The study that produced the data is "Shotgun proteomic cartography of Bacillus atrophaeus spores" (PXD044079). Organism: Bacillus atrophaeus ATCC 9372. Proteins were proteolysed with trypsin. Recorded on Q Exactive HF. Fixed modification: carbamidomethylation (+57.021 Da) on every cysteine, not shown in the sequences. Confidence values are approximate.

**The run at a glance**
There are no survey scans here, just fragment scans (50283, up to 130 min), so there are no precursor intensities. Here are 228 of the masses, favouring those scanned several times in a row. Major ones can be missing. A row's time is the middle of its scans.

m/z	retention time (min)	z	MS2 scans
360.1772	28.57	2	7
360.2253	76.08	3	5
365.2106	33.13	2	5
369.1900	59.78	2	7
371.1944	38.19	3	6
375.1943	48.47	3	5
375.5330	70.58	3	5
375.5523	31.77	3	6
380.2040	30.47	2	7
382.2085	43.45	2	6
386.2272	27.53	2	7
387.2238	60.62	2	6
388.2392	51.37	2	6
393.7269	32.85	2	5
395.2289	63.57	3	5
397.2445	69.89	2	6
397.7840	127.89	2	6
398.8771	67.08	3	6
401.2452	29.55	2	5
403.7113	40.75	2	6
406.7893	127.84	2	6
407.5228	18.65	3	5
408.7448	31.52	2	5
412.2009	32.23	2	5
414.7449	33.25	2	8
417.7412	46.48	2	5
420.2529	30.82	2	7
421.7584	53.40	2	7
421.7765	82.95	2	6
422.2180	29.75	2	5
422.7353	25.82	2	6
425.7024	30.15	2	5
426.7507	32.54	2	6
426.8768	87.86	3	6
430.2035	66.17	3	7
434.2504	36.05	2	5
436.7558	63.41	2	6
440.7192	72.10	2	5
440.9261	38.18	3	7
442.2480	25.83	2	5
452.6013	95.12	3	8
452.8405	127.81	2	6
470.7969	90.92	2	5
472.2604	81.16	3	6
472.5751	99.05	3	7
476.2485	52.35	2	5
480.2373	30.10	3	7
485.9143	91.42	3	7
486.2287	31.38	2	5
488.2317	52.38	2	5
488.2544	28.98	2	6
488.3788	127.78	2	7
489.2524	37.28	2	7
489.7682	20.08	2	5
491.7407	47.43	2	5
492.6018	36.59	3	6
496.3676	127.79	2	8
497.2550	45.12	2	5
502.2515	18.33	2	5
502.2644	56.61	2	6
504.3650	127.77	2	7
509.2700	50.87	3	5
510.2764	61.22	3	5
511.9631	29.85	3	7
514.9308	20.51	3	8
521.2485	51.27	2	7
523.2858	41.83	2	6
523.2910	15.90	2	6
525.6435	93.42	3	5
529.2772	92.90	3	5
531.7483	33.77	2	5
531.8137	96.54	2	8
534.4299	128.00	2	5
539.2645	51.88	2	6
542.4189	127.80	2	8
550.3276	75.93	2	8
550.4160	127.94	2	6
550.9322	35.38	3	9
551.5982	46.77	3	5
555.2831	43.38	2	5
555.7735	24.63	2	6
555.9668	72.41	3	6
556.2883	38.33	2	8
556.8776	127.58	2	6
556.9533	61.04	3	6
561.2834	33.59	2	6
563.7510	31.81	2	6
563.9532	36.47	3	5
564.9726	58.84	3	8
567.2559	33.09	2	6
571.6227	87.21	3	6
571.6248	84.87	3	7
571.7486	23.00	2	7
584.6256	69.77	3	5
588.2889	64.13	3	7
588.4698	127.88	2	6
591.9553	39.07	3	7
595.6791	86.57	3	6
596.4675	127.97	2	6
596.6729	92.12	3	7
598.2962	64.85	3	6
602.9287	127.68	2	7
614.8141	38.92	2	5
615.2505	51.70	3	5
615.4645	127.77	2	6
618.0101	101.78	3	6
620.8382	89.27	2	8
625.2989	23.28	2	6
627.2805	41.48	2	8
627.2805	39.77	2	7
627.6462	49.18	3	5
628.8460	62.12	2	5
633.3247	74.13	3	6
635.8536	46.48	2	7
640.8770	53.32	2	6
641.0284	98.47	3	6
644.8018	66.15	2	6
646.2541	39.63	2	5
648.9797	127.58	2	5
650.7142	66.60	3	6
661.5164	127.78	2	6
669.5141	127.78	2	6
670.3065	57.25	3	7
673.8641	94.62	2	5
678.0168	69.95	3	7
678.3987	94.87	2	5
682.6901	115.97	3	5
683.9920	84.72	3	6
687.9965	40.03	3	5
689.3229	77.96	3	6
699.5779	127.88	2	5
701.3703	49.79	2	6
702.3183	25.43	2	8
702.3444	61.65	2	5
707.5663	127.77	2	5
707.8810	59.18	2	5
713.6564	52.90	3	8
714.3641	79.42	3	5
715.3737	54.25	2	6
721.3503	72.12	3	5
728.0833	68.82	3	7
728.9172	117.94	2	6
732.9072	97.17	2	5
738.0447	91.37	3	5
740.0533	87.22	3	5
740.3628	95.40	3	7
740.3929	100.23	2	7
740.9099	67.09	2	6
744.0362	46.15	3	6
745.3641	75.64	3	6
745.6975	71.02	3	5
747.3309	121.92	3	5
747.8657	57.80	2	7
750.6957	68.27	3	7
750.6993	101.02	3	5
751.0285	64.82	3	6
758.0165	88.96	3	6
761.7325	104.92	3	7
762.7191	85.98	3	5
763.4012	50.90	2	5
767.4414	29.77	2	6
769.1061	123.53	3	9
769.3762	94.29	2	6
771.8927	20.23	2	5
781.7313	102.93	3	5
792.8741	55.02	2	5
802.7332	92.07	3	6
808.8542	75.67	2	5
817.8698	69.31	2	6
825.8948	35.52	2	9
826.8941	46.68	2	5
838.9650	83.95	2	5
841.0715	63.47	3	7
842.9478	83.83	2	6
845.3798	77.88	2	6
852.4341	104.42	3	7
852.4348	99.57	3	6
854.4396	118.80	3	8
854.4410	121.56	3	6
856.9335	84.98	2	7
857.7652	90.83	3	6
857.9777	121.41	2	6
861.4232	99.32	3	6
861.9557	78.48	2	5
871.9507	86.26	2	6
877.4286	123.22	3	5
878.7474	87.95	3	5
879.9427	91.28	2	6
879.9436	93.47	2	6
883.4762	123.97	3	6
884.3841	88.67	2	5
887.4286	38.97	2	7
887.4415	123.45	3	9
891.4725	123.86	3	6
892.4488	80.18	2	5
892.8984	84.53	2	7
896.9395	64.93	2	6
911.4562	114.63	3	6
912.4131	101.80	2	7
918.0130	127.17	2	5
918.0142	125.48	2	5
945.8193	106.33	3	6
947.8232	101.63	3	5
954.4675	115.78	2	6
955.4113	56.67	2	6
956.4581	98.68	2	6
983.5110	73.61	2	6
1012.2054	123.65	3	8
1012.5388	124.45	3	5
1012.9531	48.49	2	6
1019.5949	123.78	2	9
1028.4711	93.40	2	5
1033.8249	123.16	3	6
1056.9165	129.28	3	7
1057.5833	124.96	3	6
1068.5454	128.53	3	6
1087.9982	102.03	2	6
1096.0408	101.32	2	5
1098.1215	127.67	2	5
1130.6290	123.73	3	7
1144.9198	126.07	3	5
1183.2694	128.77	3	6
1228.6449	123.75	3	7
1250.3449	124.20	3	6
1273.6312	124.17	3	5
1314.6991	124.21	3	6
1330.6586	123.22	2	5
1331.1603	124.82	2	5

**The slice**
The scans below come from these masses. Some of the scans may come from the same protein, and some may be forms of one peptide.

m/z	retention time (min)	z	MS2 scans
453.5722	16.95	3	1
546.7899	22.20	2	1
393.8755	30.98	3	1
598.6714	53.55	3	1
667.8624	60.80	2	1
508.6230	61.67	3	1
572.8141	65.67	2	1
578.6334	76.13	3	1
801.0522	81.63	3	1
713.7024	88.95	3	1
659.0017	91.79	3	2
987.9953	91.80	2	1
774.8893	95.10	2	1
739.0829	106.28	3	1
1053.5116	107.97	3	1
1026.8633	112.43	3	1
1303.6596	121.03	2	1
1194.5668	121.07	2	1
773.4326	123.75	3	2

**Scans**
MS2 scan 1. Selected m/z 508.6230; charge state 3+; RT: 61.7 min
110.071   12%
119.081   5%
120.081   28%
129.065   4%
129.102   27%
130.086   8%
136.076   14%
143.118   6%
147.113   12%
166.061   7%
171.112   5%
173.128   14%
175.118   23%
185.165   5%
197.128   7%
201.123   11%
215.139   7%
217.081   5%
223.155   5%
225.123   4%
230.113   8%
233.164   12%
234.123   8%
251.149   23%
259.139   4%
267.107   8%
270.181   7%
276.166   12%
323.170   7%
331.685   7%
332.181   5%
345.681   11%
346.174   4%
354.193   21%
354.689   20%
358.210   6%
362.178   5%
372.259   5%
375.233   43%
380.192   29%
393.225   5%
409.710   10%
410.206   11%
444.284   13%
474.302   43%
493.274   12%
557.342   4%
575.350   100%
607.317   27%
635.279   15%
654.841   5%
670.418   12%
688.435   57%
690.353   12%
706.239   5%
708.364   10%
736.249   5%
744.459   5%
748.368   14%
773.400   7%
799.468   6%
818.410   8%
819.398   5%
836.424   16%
Candidate peptides: {"IHEINTQLTVVTR": "99%"}
From: GTPase HflX (hflX, A0ABN3Z9Y5)
Marked peaks: 575.350 y5 | 688.435 y6 | 375.233 y3 | 474.302 y4 | 380.192 b3 | 607.317 b5 | 251.149 b2 | 175.118 y1 | 354.689 b6++ | 836.424 b7 | 173.128 internal TV-CO | 493.274 b4 | 670.418 y6-H2O | 690.353 b6-H2O | 276.166 y2 | 110.071 immonium H | 410.206 b7-NH3++ | 201.123 internal TV | 345.681 b6-H2O++ | 409.710 b7-H2O++ | 708.364 b6 | 267.107 internal HE | 230.113 internal TQ | 818.410 b7-H2O | 197.128 internal LT-H2O | 215.139 internal LT | 358.210 y3-NH3 | 799.468 y7-NH3 | 362.178 b3-H2O | 819.398 b7-NH3 | 223.155 a2 | 557.342 y5-H2O | 259.139 y2-NH3 | 346.174 b6-NH3++

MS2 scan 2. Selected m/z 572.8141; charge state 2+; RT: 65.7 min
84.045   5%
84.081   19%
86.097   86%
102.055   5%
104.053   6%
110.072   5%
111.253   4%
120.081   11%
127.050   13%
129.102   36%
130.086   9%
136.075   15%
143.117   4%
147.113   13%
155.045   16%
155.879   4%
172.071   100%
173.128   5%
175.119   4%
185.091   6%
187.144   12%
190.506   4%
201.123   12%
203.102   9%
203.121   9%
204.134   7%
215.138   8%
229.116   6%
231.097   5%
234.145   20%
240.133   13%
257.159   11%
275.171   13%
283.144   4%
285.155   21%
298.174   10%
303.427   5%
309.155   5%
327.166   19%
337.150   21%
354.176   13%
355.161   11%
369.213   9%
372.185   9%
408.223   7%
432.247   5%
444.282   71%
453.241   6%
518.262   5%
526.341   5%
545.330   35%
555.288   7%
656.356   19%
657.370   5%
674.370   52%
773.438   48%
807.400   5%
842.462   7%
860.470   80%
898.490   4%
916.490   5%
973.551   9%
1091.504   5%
Candidate peptides: {"GNLSVETPLSK": "99%"}
From: YcgI (BATR1942_20200, A0ABM5M489)
Marked peaks: 172.071 b2 | 86.097 immonium L/I | 860.470 y8 | 444.282 y4 | 674.370 y6 | 773.438 y7 | 129.102 y1-H2O | 545.330 y5 | 285.155 b3 | 234.145 y2 | 656.356 y6-H2O | 84.081 immonium K-NH3 | 155.045 b2-NH3 | 354.176 b4-H2O | 147.113 y1 | 201.123 internal LS | 355.161 b4-NH3 | 257.159 a3 | 298.174 internal PLS | 973.551 y9 | 130.086 y1-NH3 | 203.102 internal ET-CO | 372.185 b4 | 842.462 y8-H2O | 229.116 internal VE | 453.241 b5-H2O | 102.055 immonium E | 173.128 internal LS-CO | 84.045 immonium E-H2O | 231.097 internal ET

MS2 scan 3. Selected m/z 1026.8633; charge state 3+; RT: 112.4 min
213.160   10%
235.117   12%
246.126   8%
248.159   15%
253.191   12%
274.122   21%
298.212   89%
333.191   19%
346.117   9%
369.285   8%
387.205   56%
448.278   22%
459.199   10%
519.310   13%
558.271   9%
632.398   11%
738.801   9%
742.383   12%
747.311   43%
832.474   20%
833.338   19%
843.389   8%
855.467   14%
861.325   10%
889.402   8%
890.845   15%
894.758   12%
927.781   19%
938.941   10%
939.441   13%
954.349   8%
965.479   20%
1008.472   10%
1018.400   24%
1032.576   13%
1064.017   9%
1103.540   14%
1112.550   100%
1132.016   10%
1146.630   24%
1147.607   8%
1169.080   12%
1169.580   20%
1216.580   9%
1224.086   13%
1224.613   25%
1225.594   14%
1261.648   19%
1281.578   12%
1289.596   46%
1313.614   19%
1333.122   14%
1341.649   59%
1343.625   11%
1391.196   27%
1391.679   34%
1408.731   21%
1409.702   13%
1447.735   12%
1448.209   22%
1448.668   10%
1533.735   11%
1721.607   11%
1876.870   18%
Candidate peptides: {"AILVGCQLPHISDEHFDNSLAELASLTK": "90%"}
From: GTPase HflX (hflX, A0ABN3Z9Y5)
Marked peaks: 1112.550 y20++ | 298.212 b3 | 1341.649 y24++ | 1391.679 y13-NH3 | 1391.196 y25++ | 1224.613 y22-NH3++ | 1146.630 y11 | 448.278 y4 | 1408.731 y13 | 832.474 y8 | 965.479 y26+++ | 1169.580 y21++ isotope | 1261.648 y12 | 927.781 y25+++ | 1876.870 y17 | 248.159 y2 | 855.467 b8 | 1103.540 y20-H2O++ | 1333.122 y24-NH3++ | 939.441 y17++ isotope | 1224.086 b22++ | 519.310 y5 | 1032.576 y10 | 742.383 b7 | 1169.080 y21++ | 235.117 internal PH | 1447.735 y26++ | 632.398 y6 | 213.160 internal LV | 938.941 y17++ | 459.199 internal GCQL | 1064.017 y19++ | 346.117 internal GCQ

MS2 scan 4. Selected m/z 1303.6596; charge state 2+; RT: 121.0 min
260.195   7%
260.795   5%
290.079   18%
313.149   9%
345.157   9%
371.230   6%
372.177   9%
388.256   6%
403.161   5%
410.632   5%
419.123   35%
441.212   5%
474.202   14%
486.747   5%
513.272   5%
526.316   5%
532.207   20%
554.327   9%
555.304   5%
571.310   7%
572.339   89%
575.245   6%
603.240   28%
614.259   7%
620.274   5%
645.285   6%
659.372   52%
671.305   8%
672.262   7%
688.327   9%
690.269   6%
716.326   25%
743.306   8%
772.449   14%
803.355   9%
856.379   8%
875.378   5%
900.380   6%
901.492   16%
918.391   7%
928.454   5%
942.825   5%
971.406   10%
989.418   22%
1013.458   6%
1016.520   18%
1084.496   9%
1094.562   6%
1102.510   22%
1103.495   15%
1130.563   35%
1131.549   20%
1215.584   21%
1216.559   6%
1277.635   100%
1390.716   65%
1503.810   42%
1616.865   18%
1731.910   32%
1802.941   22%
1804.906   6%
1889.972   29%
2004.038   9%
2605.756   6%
Candidate peptides: {"ALCEELSADLLIFNDELSPSQLK with an M+1 precursor": "99%"}
From: GTPase HflX (hflX, A0ABN3Z9Y5)
Marked peaks: 1277.635 y11 | 572.339 y5 | 1390.716 y12 | 659.372 y6 | 1503.810 y13 | 419.123 internal CEE | 1130.563 y10 | 1731.910 y15 | 1889.972 y17 | 603.240 b5 | 716.326 b6 | 989.418 b9 | 1102.510 b10 | 1802.941 y16 | 1215.584 b11 | 532.207 internal LCEE | 1616.865 y14 | 1016.520 y9 | 290.079 internal CE | 901.492 y8 | 772.449 y7 | 474.202 b4 | 971.406 b9-H2O | 803.355 b7 | 345.157 b3 | 313.149 internal PSQ | 688.327 a6 | 372.177 internal EEL | 554.327 y5-H2O | 1084.496 b10-H2O | 856.379 b8-H2O | 260.195 y2 | 388.256 y3 | 371.230 y3-NH3 | 575.245 a5 | 403.161 internal LCE | 555.304 y5-NH3

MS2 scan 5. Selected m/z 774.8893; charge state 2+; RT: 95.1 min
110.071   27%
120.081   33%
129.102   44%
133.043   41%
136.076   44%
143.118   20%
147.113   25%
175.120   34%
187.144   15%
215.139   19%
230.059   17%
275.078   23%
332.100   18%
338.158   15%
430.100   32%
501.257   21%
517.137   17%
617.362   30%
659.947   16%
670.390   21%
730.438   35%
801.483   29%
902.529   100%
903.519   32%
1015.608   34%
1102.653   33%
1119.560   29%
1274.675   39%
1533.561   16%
Candidate peptides: {"CNGDSITALRVEIT": "99%"}
From: YcgI (BATR1942_20200, A0ABM5M489)
Marked peaks: 902.529 y8 | 133.043 a1 | 1274.675 y12 | 730.438 y6 | 1015.608 y9 | 1102.653 y10 | 430.100 b4-NH3 | 617.362 y5 | 801.483 y7 | 275.078 b2 | 215.139 y2-H2O | 332.100 b3 | 517.137 b5-NH3

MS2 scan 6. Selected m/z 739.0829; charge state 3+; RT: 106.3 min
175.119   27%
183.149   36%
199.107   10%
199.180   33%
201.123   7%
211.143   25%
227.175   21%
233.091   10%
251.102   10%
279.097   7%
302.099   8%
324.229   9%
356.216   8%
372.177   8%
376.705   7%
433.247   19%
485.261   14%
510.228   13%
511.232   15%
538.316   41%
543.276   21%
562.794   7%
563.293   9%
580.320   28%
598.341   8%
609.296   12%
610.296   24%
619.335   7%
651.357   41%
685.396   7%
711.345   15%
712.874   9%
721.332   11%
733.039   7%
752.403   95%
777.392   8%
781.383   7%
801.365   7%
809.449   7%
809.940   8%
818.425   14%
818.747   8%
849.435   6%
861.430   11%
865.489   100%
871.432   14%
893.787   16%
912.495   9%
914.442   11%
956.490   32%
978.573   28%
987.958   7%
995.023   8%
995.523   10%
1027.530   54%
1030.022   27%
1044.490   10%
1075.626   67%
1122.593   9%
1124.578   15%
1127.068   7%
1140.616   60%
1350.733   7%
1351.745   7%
Candidate peptides: {"LLEELKADDIPILTAYNKR": "99%"}
From: GTPase HflX (hflX, A0ABN3Z9Y5)
Marked peaks: 865.489 y7 | 752.403 y6 | 1075.626 y9 | 1140.616 b10 | 1027.530 b9 | 651.357 y5 | 538.316 y9++ | 183.149 internal IP-CO | 199.180 a2 | 978.573 y8 | 580.320 y4 | 175.119 y1 | 211.143 internal IP | 227.175 b2 | 433.247 y7++ | 485.261 b4 | 995.523 y17++ isotope | 563.293 y4-NH3 | 912.495 b8 | 324.229 internal IPI | 1122.593 b10-H2O | 598.341 b5 | 372.177 internal LEE | 809.940 b15-NH3++ | 302.099 internal ADD | 356.216 b3 | 995.023 y17++ | 619.335 b11++ | 1351.745 b12 isotope | 809.449 y14++ | 1350.733 b12 | 376.705 y6++

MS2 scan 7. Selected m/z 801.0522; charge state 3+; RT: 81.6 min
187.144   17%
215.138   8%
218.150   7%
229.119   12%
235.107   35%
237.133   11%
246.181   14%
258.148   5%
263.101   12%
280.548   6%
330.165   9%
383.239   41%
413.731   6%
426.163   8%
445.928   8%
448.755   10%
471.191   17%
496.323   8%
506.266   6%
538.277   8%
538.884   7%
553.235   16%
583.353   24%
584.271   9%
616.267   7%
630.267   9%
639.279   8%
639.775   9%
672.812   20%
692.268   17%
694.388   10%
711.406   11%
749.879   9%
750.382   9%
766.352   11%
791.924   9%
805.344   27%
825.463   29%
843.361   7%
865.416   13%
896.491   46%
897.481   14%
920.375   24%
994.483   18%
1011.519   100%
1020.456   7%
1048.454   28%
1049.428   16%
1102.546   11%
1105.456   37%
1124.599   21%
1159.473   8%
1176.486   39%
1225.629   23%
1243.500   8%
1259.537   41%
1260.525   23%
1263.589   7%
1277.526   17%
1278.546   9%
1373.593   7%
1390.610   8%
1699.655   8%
Candidate peptides: {"DFYEHLDQGATIDANQSIHVK": "99%"}
From: YcgI (BATR1942_20200, A0ABM5M489)
Marked peaks: 1011.519 y9 | 896.491 y8 | 383.239 y3 | 1259.537 b11-H2O | 1176.486 b10 | 1105.456 b9 | 235.107 a2 | 825.463 y7 | 1048.454 b8 | 805.344 b6 | 920.375 b7 | 583.353 y5 | 1260.525 b11-NH3 | 1225.629 y11 | 1124.599 y10 | 994.483 y9-NH3 | 1277.526 b11 | 692.268 b5 | 187.144 internal TI-CO | 553.235 b9++ | 246.181 y2 | 263.101 b2 | 229.119 internal LD | 711.406 y6 | 237.133 internal HV | 448.755 y8++ | 694.388 y6-NH3 | 639.775 b11++ isotope | 630.267 b11-H2O++ | 330.165 internal TID | 639.279 b11++ | 1159.473 b10-NH3 | 496.323 y4 | 215.138 internal TI | 426.163 b3 | 1390.610 b12 | 1373.593 b12-NH3 | 506.266 y9++

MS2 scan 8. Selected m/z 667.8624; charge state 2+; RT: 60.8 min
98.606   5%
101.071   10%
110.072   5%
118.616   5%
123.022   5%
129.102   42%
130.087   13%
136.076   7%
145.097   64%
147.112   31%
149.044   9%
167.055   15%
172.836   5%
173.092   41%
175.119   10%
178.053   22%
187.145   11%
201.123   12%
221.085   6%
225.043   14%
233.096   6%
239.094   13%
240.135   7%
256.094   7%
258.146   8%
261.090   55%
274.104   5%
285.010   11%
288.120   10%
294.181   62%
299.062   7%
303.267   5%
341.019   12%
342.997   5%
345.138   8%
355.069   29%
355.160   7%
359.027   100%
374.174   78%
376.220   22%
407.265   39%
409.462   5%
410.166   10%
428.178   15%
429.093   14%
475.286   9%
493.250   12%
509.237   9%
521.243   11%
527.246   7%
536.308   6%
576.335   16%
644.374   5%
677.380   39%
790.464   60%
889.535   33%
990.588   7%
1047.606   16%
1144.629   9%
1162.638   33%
Candidate peptides: {"TADGTVLTTVTQK": "99%"}
From: GTPase HflX (hflX, A0ABN3Z9Y5)
Marked peaks: 145.097 a2 | 790.464 y7 | 129.102 y1-H2O | 173.092 b2 | 677.380 y6 | 1162.638 y11 | 889.535 y8 | 147.112 y1 | 376.220 y3 | 576.335 y5 | 1047.606 y10 | 428.178 b5-H2O | 130.087 y1-NH3 | 101.071 immonium Q | 288.120 b3 | 1144.629 y11-H2O | 475.286 y4 | 345.138 b4 | 258.146 y2-NH3 | 256.094 internal DGT-H2O | 990.588 y9 | 527.246 b6-H2O | 274.104 internal DGT

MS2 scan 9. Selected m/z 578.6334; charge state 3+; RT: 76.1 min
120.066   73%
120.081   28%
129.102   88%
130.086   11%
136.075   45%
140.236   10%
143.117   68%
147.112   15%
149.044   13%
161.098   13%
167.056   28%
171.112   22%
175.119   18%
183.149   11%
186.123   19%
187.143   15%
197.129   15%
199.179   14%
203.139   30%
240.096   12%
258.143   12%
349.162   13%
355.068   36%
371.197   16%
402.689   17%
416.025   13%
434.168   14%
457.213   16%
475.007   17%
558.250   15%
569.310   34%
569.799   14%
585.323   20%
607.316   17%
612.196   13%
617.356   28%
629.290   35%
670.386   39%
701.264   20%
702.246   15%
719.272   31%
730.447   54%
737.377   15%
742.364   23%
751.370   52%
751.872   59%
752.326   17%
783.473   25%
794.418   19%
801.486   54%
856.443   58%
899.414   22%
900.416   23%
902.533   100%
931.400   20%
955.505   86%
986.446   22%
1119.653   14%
Against scan 5, the neutral mass is about 185.11 Da heavier. Shared peaks include scan 5's y5, y6, y7 and y8.
Candidate peptides: {"GKCNGDSITALRVEIT": "99%"}
From: YcgI (BATR1942_20200, A0ABM5M489)
Marked peaks: 902.533 y8 | 120.066 y1 | 751.872 b14++ isotope | 730.447 y6 | 801.486 y7 | 751.370 b14++ | 719.272 b7 | 617.356 y5 | 783.473 y7-H2O | 742.364 b14-H2O++ | 986.446 b10-H2O | 701.264 b7-H2O | 186.123 b2 | 702.246 b7-NH3

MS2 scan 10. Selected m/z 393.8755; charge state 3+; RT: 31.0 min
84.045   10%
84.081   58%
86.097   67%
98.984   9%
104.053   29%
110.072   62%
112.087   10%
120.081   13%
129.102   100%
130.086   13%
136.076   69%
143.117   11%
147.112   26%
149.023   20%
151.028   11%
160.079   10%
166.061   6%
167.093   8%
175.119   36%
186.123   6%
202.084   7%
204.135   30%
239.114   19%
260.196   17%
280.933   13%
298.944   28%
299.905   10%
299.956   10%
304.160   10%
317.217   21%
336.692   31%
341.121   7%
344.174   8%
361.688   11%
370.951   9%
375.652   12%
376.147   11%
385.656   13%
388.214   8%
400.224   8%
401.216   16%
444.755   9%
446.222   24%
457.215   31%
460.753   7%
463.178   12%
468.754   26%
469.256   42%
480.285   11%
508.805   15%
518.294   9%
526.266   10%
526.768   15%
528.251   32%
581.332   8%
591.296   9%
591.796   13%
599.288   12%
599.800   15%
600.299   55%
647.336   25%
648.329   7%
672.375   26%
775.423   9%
Candidate peptides: {"NRADAATYIGK": "99%"}
From: GTPase HflX (hflX, A0ABN3Z9Y5)
Marked peaks: 129.102 y1-H2O | 136.076 immonium Y | 86.097 immonium L/I | 84.081 immonium K-NH3 | 528.251 b5 | 457.215 b4 | 204.135 y2 | 147.112 y1 | 317.217 y3 | 130.086 y1-NH3 | 599.288 b6 | 480.285 y4 | 112.087 immonium R-NH3 | 581.332 y5 | 186.123 y2-H2O

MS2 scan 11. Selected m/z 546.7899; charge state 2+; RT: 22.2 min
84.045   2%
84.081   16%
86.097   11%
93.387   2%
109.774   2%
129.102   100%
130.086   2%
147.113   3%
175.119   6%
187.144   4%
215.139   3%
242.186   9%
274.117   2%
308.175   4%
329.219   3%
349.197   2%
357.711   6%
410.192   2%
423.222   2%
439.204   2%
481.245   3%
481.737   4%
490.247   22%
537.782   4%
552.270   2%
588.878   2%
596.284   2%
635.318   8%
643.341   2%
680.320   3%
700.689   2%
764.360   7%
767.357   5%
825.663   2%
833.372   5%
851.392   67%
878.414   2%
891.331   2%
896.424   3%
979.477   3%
Candidate peptides: {"IKSETMVER": "99%"}
From: GTPase HflX (hflX, A0ABN3Z9Y5)
Marked peaks: 851.392 y7 | 490.247 y8++ | 84.081 immonium K-NH3 | 86.097 immonium L/I | 242.186 b2 | 635.318 y5 | 764.360 y6 | 175.119 y1 | 537.782 p-H2O++ | 481.737 y8-NH3++ | 481.245 y8-H2O++ | 329.219 b3 | 84.045 immonium E-H2O
Apparently also in the isolation window: KEKDAAVQSQEFEK, charge 3, m/z 546.28; its peaks: 147.113 y1 | 423.222 y3 | 552.270 y4 | 643.341 b6 | 680.320 y5 | 767.357 y6

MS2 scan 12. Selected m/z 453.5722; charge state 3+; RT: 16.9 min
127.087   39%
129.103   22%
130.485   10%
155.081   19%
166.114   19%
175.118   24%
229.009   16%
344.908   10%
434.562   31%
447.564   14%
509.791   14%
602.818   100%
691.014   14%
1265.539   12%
Candidate peptides: {"GPGETKLETDRR": "90%"}
From: GTPase HflX (hflX, A0ABN3Z9Y5)
Marked peaks: 602.818 y10++ | 127.087 a2 | 434.562 y11+++ | 175.118 y1 | 166.114 y2++ | 155.081 b2 | 509.791 y8++ | 447.564 p-H2O+++

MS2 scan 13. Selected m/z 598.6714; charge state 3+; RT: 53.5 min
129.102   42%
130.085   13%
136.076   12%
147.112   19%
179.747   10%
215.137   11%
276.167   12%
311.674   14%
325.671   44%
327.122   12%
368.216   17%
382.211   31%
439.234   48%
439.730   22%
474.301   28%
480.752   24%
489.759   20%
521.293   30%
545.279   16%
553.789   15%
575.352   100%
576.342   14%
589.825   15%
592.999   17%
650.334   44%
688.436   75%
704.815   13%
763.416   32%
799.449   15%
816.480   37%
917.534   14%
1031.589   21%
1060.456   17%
Against scan 1, this peptide measures about 270.15 Da heavier. The peaks in common include that scan's y2, y4, y5 and y6. Moved by the same mass, divided by the ion's charge: scan 1's b2 to 521.293 (b4 here), b3 to 650.334 (b5 here), b4 to 763.416 (b6 here), b6++ to 489.759 (b8++ here).
Candidate peptides: {"NRIHEINTQLTVVTR": "99%"}
From: GTPase HflX (hflX, A0ABN3Z9Y5)
Marked peaks: 575.352 y5 | 688.436 y6 | 439.234 b7++ | 650.334 b5 | 325.671 b5++ | 816.480 y7 | 763.416 b6 | 382.211 b6++ | 521.293 b4 | 474.301 y4 | 480.752 b8-H2O++ | 1031.589 y9 | 489.759 b8++ | 592.999 p-NH3+++ | 545.279 b9-NH3++ | 553.789 b9++ | 917.534 y8 | 276.167 y2 | 215.137 internal LT

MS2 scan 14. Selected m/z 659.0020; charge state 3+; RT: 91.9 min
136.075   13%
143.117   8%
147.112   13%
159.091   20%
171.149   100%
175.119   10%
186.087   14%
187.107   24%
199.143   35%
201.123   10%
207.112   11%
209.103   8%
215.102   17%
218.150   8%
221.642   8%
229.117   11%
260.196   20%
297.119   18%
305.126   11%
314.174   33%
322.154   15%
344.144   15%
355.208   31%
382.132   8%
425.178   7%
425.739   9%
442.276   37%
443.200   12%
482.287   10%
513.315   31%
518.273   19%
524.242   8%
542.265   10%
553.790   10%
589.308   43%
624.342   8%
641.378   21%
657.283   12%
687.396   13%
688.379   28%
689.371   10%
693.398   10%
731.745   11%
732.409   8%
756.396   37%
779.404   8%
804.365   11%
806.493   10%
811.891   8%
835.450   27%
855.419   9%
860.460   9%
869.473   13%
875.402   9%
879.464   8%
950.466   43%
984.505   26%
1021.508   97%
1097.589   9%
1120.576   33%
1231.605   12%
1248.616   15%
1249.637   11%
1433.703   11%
Candidate peptides: {"VVDVEGQQVADFVAYHAK": "99%"}
From: YcgI (BATR1942_20200, A0ABM5M489)
Marked peaks: 171.149 a2 | 1021.508 y9 | 589.308 y5 | 950.466 y8 | 199.143 b2 | 1120.576 y10 | 314.174 b3 | 355.208 y3 | 688.379 y6 | 835.450 y7 | 187.107 internal VD-CO | 518.273 y4 | 215.102 internal VD | 344.144 internal DVE | 186.087 internal GQ | 136.075 immonium Y | 147.112 y1 | 1231.605 y11-NH3 | 443.200 internal AYHA | 229.117 internal VE | 1433.703 y13 | 201.123 y2-NH3 | 855.419 b8 | 218.150 y2 | 209.103 internal HA

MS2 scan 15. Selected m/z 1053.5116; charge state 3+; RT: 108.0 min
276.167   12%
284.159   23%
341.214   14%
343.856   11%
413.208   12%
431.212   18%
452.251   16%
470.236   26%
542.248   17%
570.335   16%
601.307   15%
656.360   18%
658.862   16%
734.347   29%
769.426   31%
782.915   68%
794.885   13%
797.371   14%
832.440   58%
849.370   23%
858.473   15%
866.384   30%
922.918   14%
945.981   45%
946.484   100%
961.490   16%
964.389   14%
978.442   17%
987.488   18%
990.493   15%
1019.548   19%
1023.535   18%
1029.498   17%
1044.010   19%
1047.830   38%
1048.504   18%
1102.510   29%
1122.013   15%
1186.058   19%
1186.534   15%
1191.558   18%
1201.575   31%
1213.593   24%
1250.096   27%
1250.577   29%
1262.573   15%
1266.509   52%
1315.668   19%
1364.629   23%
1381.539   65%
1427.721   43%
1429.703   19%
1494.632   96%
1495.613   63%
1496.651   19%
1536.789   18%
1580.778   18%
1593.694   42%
Candidate peptides: {"STLEEVKEADVILHVIDSSNEDYTGHEK with an M+1 precursor": "99%"}
From: GTPase HflX (hflX, A0ABN3Z9Y5)
Marked peaks: 946.484 b17++ | 1494.632 y13 | 782.915 b14++ | 1381.539 y12 | 832.440 b15++ | 1266.509 y11 | 1593.694 y14 | 1201.575 b11 | 734.347 y6 | 1102.510 b10 | 1250.096 y22++ | 470.236 y4 | 849.370 y7 | 1364.629 b25-NH3++ | 284.159 b3-H2O | 1186.058 y21++ | 987.488 b9 | 431.212 b4 | 542.248 b5-H2O | 601.307 b11++ | 413.208 y3

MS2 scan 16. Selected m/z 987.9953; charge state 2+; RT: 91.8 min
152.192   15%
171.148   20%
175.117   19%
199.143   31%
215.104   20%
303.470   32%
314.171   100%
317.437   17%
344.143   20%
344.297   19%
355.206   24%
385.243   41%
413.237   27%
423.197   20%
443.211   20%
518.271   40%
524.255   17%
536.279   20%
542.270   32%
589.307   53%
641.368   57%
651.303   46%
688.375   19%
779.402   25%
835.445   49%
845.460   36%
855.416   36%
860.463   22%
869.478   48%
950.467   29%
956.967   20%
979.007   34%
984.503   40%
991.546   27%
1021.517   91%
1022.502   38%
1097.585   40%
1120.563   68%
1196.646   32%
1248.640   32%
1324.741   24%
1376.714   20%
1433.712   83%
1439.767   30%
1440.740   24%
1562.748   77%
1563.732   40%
The same neutral mass as scan 14, at another charge and at about the same time. The peaks in common include that scan's y4, y5, y6, y7, y8, y9, y10 and y13.
Candidate peptides: {"VVDVEGQQVADFVAYHAK": "99%"}
From: YcgI (BATR1942_20200, A0ABM5M489)
Marked peaks: 314.171 b3 | 1021.517 y9 | 1433.712 y13 | 1562.748 y14 | 1120.563 y10 | 589.307 y5 | 835.445 y7 | 385.243 a4 | 518.271 y4 | 855.416 b8 | 1248.640 y11 | 199.143 b2 | 950.467 y8 | 413.237 b4 | 355.206 y3 | 171.148 a2 | 215.104 internal VD | 344.143 internal DVE | 443.211 internal VDVE | 688.375 y6

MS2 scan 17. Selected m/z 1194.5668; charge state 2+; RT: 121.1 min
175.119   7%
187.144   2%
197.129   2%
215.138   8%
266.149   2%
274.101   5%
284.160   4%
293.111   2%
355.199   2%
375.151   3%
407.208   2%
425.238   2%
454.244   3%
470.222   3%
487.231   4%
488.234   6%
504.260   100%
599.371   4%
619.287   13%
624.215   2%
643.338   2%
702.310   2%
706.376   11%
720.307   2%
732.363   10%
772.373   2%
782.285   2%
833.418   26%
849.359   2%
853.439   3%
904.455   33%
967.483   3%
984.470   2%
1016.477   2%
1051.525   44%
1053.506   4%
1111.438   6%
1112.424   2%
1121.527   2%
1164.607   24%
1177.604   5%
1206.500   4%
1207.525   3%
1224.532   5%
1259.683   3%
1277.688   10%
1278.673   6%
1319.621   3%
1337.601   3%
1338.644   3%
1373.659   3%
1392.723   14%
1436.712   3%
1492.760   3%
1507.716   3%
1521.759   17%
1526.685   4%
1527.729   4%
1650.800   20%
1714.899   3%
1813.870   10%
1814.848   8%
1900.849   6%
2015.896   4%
Candidate peptides: {"LTSADSYEEDLLFATLDPMTR": "99%"}
From: GTPase HflX (hflX, A0ABN3Z9Y5)
Marked peaks: 504.260 y4 | 1051.525 y9 | 904.455 y8 | 833.418 y7 | 1164.607 y10 | 1650.800 y14 | 1521.759 y13 | 1392.723 y12 | 619.287 y5 | 1277.688 y11 | 732.363 y6 | 1813.870 y15 | 215.138 b2 | 175.119 y1 | 1111.438 b10 | 488.234 b5 | 1224.532 b11 | 274.101 internal SAD | 1206.500 b11-H2O | 284.160 b3-H2O | 487.231 y4-NH3 | 470.222 b5-H2O | 1259.683 y11-H2O | 1337.601 b12 | 375.151 internal TSAD | 187.144 a2 | 849.359 b8-H2O | 355.199 b4-H2O | 407.208 y3 | 197.129 b2-H2O | 293.111 internal YE

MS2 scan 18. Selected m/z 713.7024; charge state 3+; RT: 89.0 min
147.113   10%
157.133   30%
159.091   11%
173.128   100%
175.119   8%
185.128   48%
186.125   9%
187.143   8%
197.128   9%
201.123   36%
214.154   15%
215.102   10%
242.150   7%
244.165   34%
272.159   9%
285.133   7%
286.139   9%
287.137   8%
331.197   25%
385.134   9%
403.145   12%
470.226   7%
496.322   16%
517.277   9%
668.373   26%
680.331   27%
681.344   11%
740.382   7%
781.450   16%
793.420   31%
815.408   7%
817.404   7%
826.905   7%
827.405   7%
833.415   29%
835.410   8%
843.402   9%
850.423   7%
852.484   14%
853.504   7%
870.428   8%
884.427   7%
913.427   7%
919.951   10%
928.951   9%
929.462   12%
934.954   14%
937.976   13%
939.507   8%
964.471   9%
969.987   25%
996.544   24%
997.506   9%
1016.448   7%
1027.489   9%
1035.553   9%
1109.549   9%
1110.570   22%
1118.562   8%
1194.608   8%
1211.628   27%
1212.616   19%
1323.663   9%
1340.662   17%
Candidate peptides: {"LAVDADTIETNGSAIGDHVIK": "99%"}
From: Ribonuclease M5 (rnmV, A0ABM5M3E7)
Marked peaks: 185.128 b2 | 157.133 a2 | 1211.628 y12 | 668.373 y6 | 996.544 y10 | 1110.570 y11 | 1340.662 y13 | 496.322 y4 | 781.450 y7 | 852.484 y8 | 403.145 internal DADT | 147.113 y1 | 919.951 y18-NH3++ | 272.159 internal SAI | 1323.663 y13-NH3 | 286.139 internal AVD | 939.507 y9 | 1194.608 y12-NH3 | 835.410 y16++ | 827.405 y16-NH3++ isotope | 242.150 internal AIG | 826.905 y16-NH3++

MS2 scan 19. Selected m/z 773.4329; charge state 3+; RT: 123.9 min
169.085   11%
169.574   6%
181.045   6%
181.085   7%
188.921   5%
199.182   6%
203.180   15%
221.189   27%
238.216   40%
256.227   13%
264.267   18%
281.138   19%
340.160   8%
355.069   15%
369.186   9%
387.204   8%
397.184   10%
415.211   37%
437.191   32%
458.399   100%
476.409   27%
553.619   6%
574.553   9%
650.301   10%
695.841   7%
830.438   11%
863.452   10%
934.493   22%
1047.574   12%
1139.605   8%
Candidate peptides: no confident match

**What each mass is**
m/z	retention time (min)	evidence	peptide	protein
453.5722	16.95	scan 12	GPGETKLETDRR	hflX
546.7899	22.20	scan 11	IKSETMVER	hflX
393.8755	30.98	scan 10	NRADAATYIGK	hflX
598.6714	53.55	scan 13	NRIHEINTQLTVVTR	hflX
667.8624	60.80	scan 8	TADGTVLTTVTQK	hflX
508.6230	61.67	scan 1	IHEINTQLTVVTR	hflX
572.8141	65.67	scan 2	GNLSVETPLSK	YcgI (A0ABM5M489)
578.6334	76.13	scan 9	GKCNGDSITALRVEIT	YcgI (A0ABM5M489)
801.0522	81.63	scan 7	DFYEHLDQGATIDANQSIHVK	YcgI (A0ABM5M489)
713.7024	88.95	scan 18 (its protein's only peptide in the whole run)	LAVDADTIETNGSAIGDHVIK	rnmV (rests on one peptide)
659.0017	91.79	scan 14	VVDVEGQQVADFVAYHAK	YcgI (A0ABM5M489)
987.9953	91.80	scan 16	VVDVEGQQVADFVAYHAK	YcgI (A0ABM5M489)
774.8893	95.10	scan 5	CNGDSITALRVEIT	YcgI (A0ABM5M489)
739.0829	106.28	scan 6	LLEELKADDIPILTAYNKR	hflX
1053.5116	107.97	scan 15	STLEEVKEADVILHVIDSSNEDYTGHEK with an M+1 precursor	hflX
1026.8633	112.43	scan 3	AILVGCQLPHISDEHFDNSLAELASLTK	hflX
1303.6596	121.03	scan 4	ALCEELSADLLIFNDELSPSQLK with an M+1 precursor	hflX
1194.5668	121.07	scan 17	LTSADSYEEDLLFATLDPMTR	hflX
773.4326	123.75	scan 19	unknown	-

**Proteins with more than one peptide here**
- Scans 1, 3, 4, 6, 8, 10, 11, 12, 13, 15 and 17: 11 peptides of GTPase HflX (hflX, A0ABN3Z9Y5). These scans cover residues 11-51, 53-63, 71-93, 157-168, 172-186, 220-240, 272-299, 304-322 and 382-390 of its 420 residues.
- Scans 2, 5, 7, 9, 14 and 16: 5 peptides of YcgI (BATR1942_20200, A0ABM5M489). These scans cover residues 25-63, 148-158 and 183-198 of its 198 residues.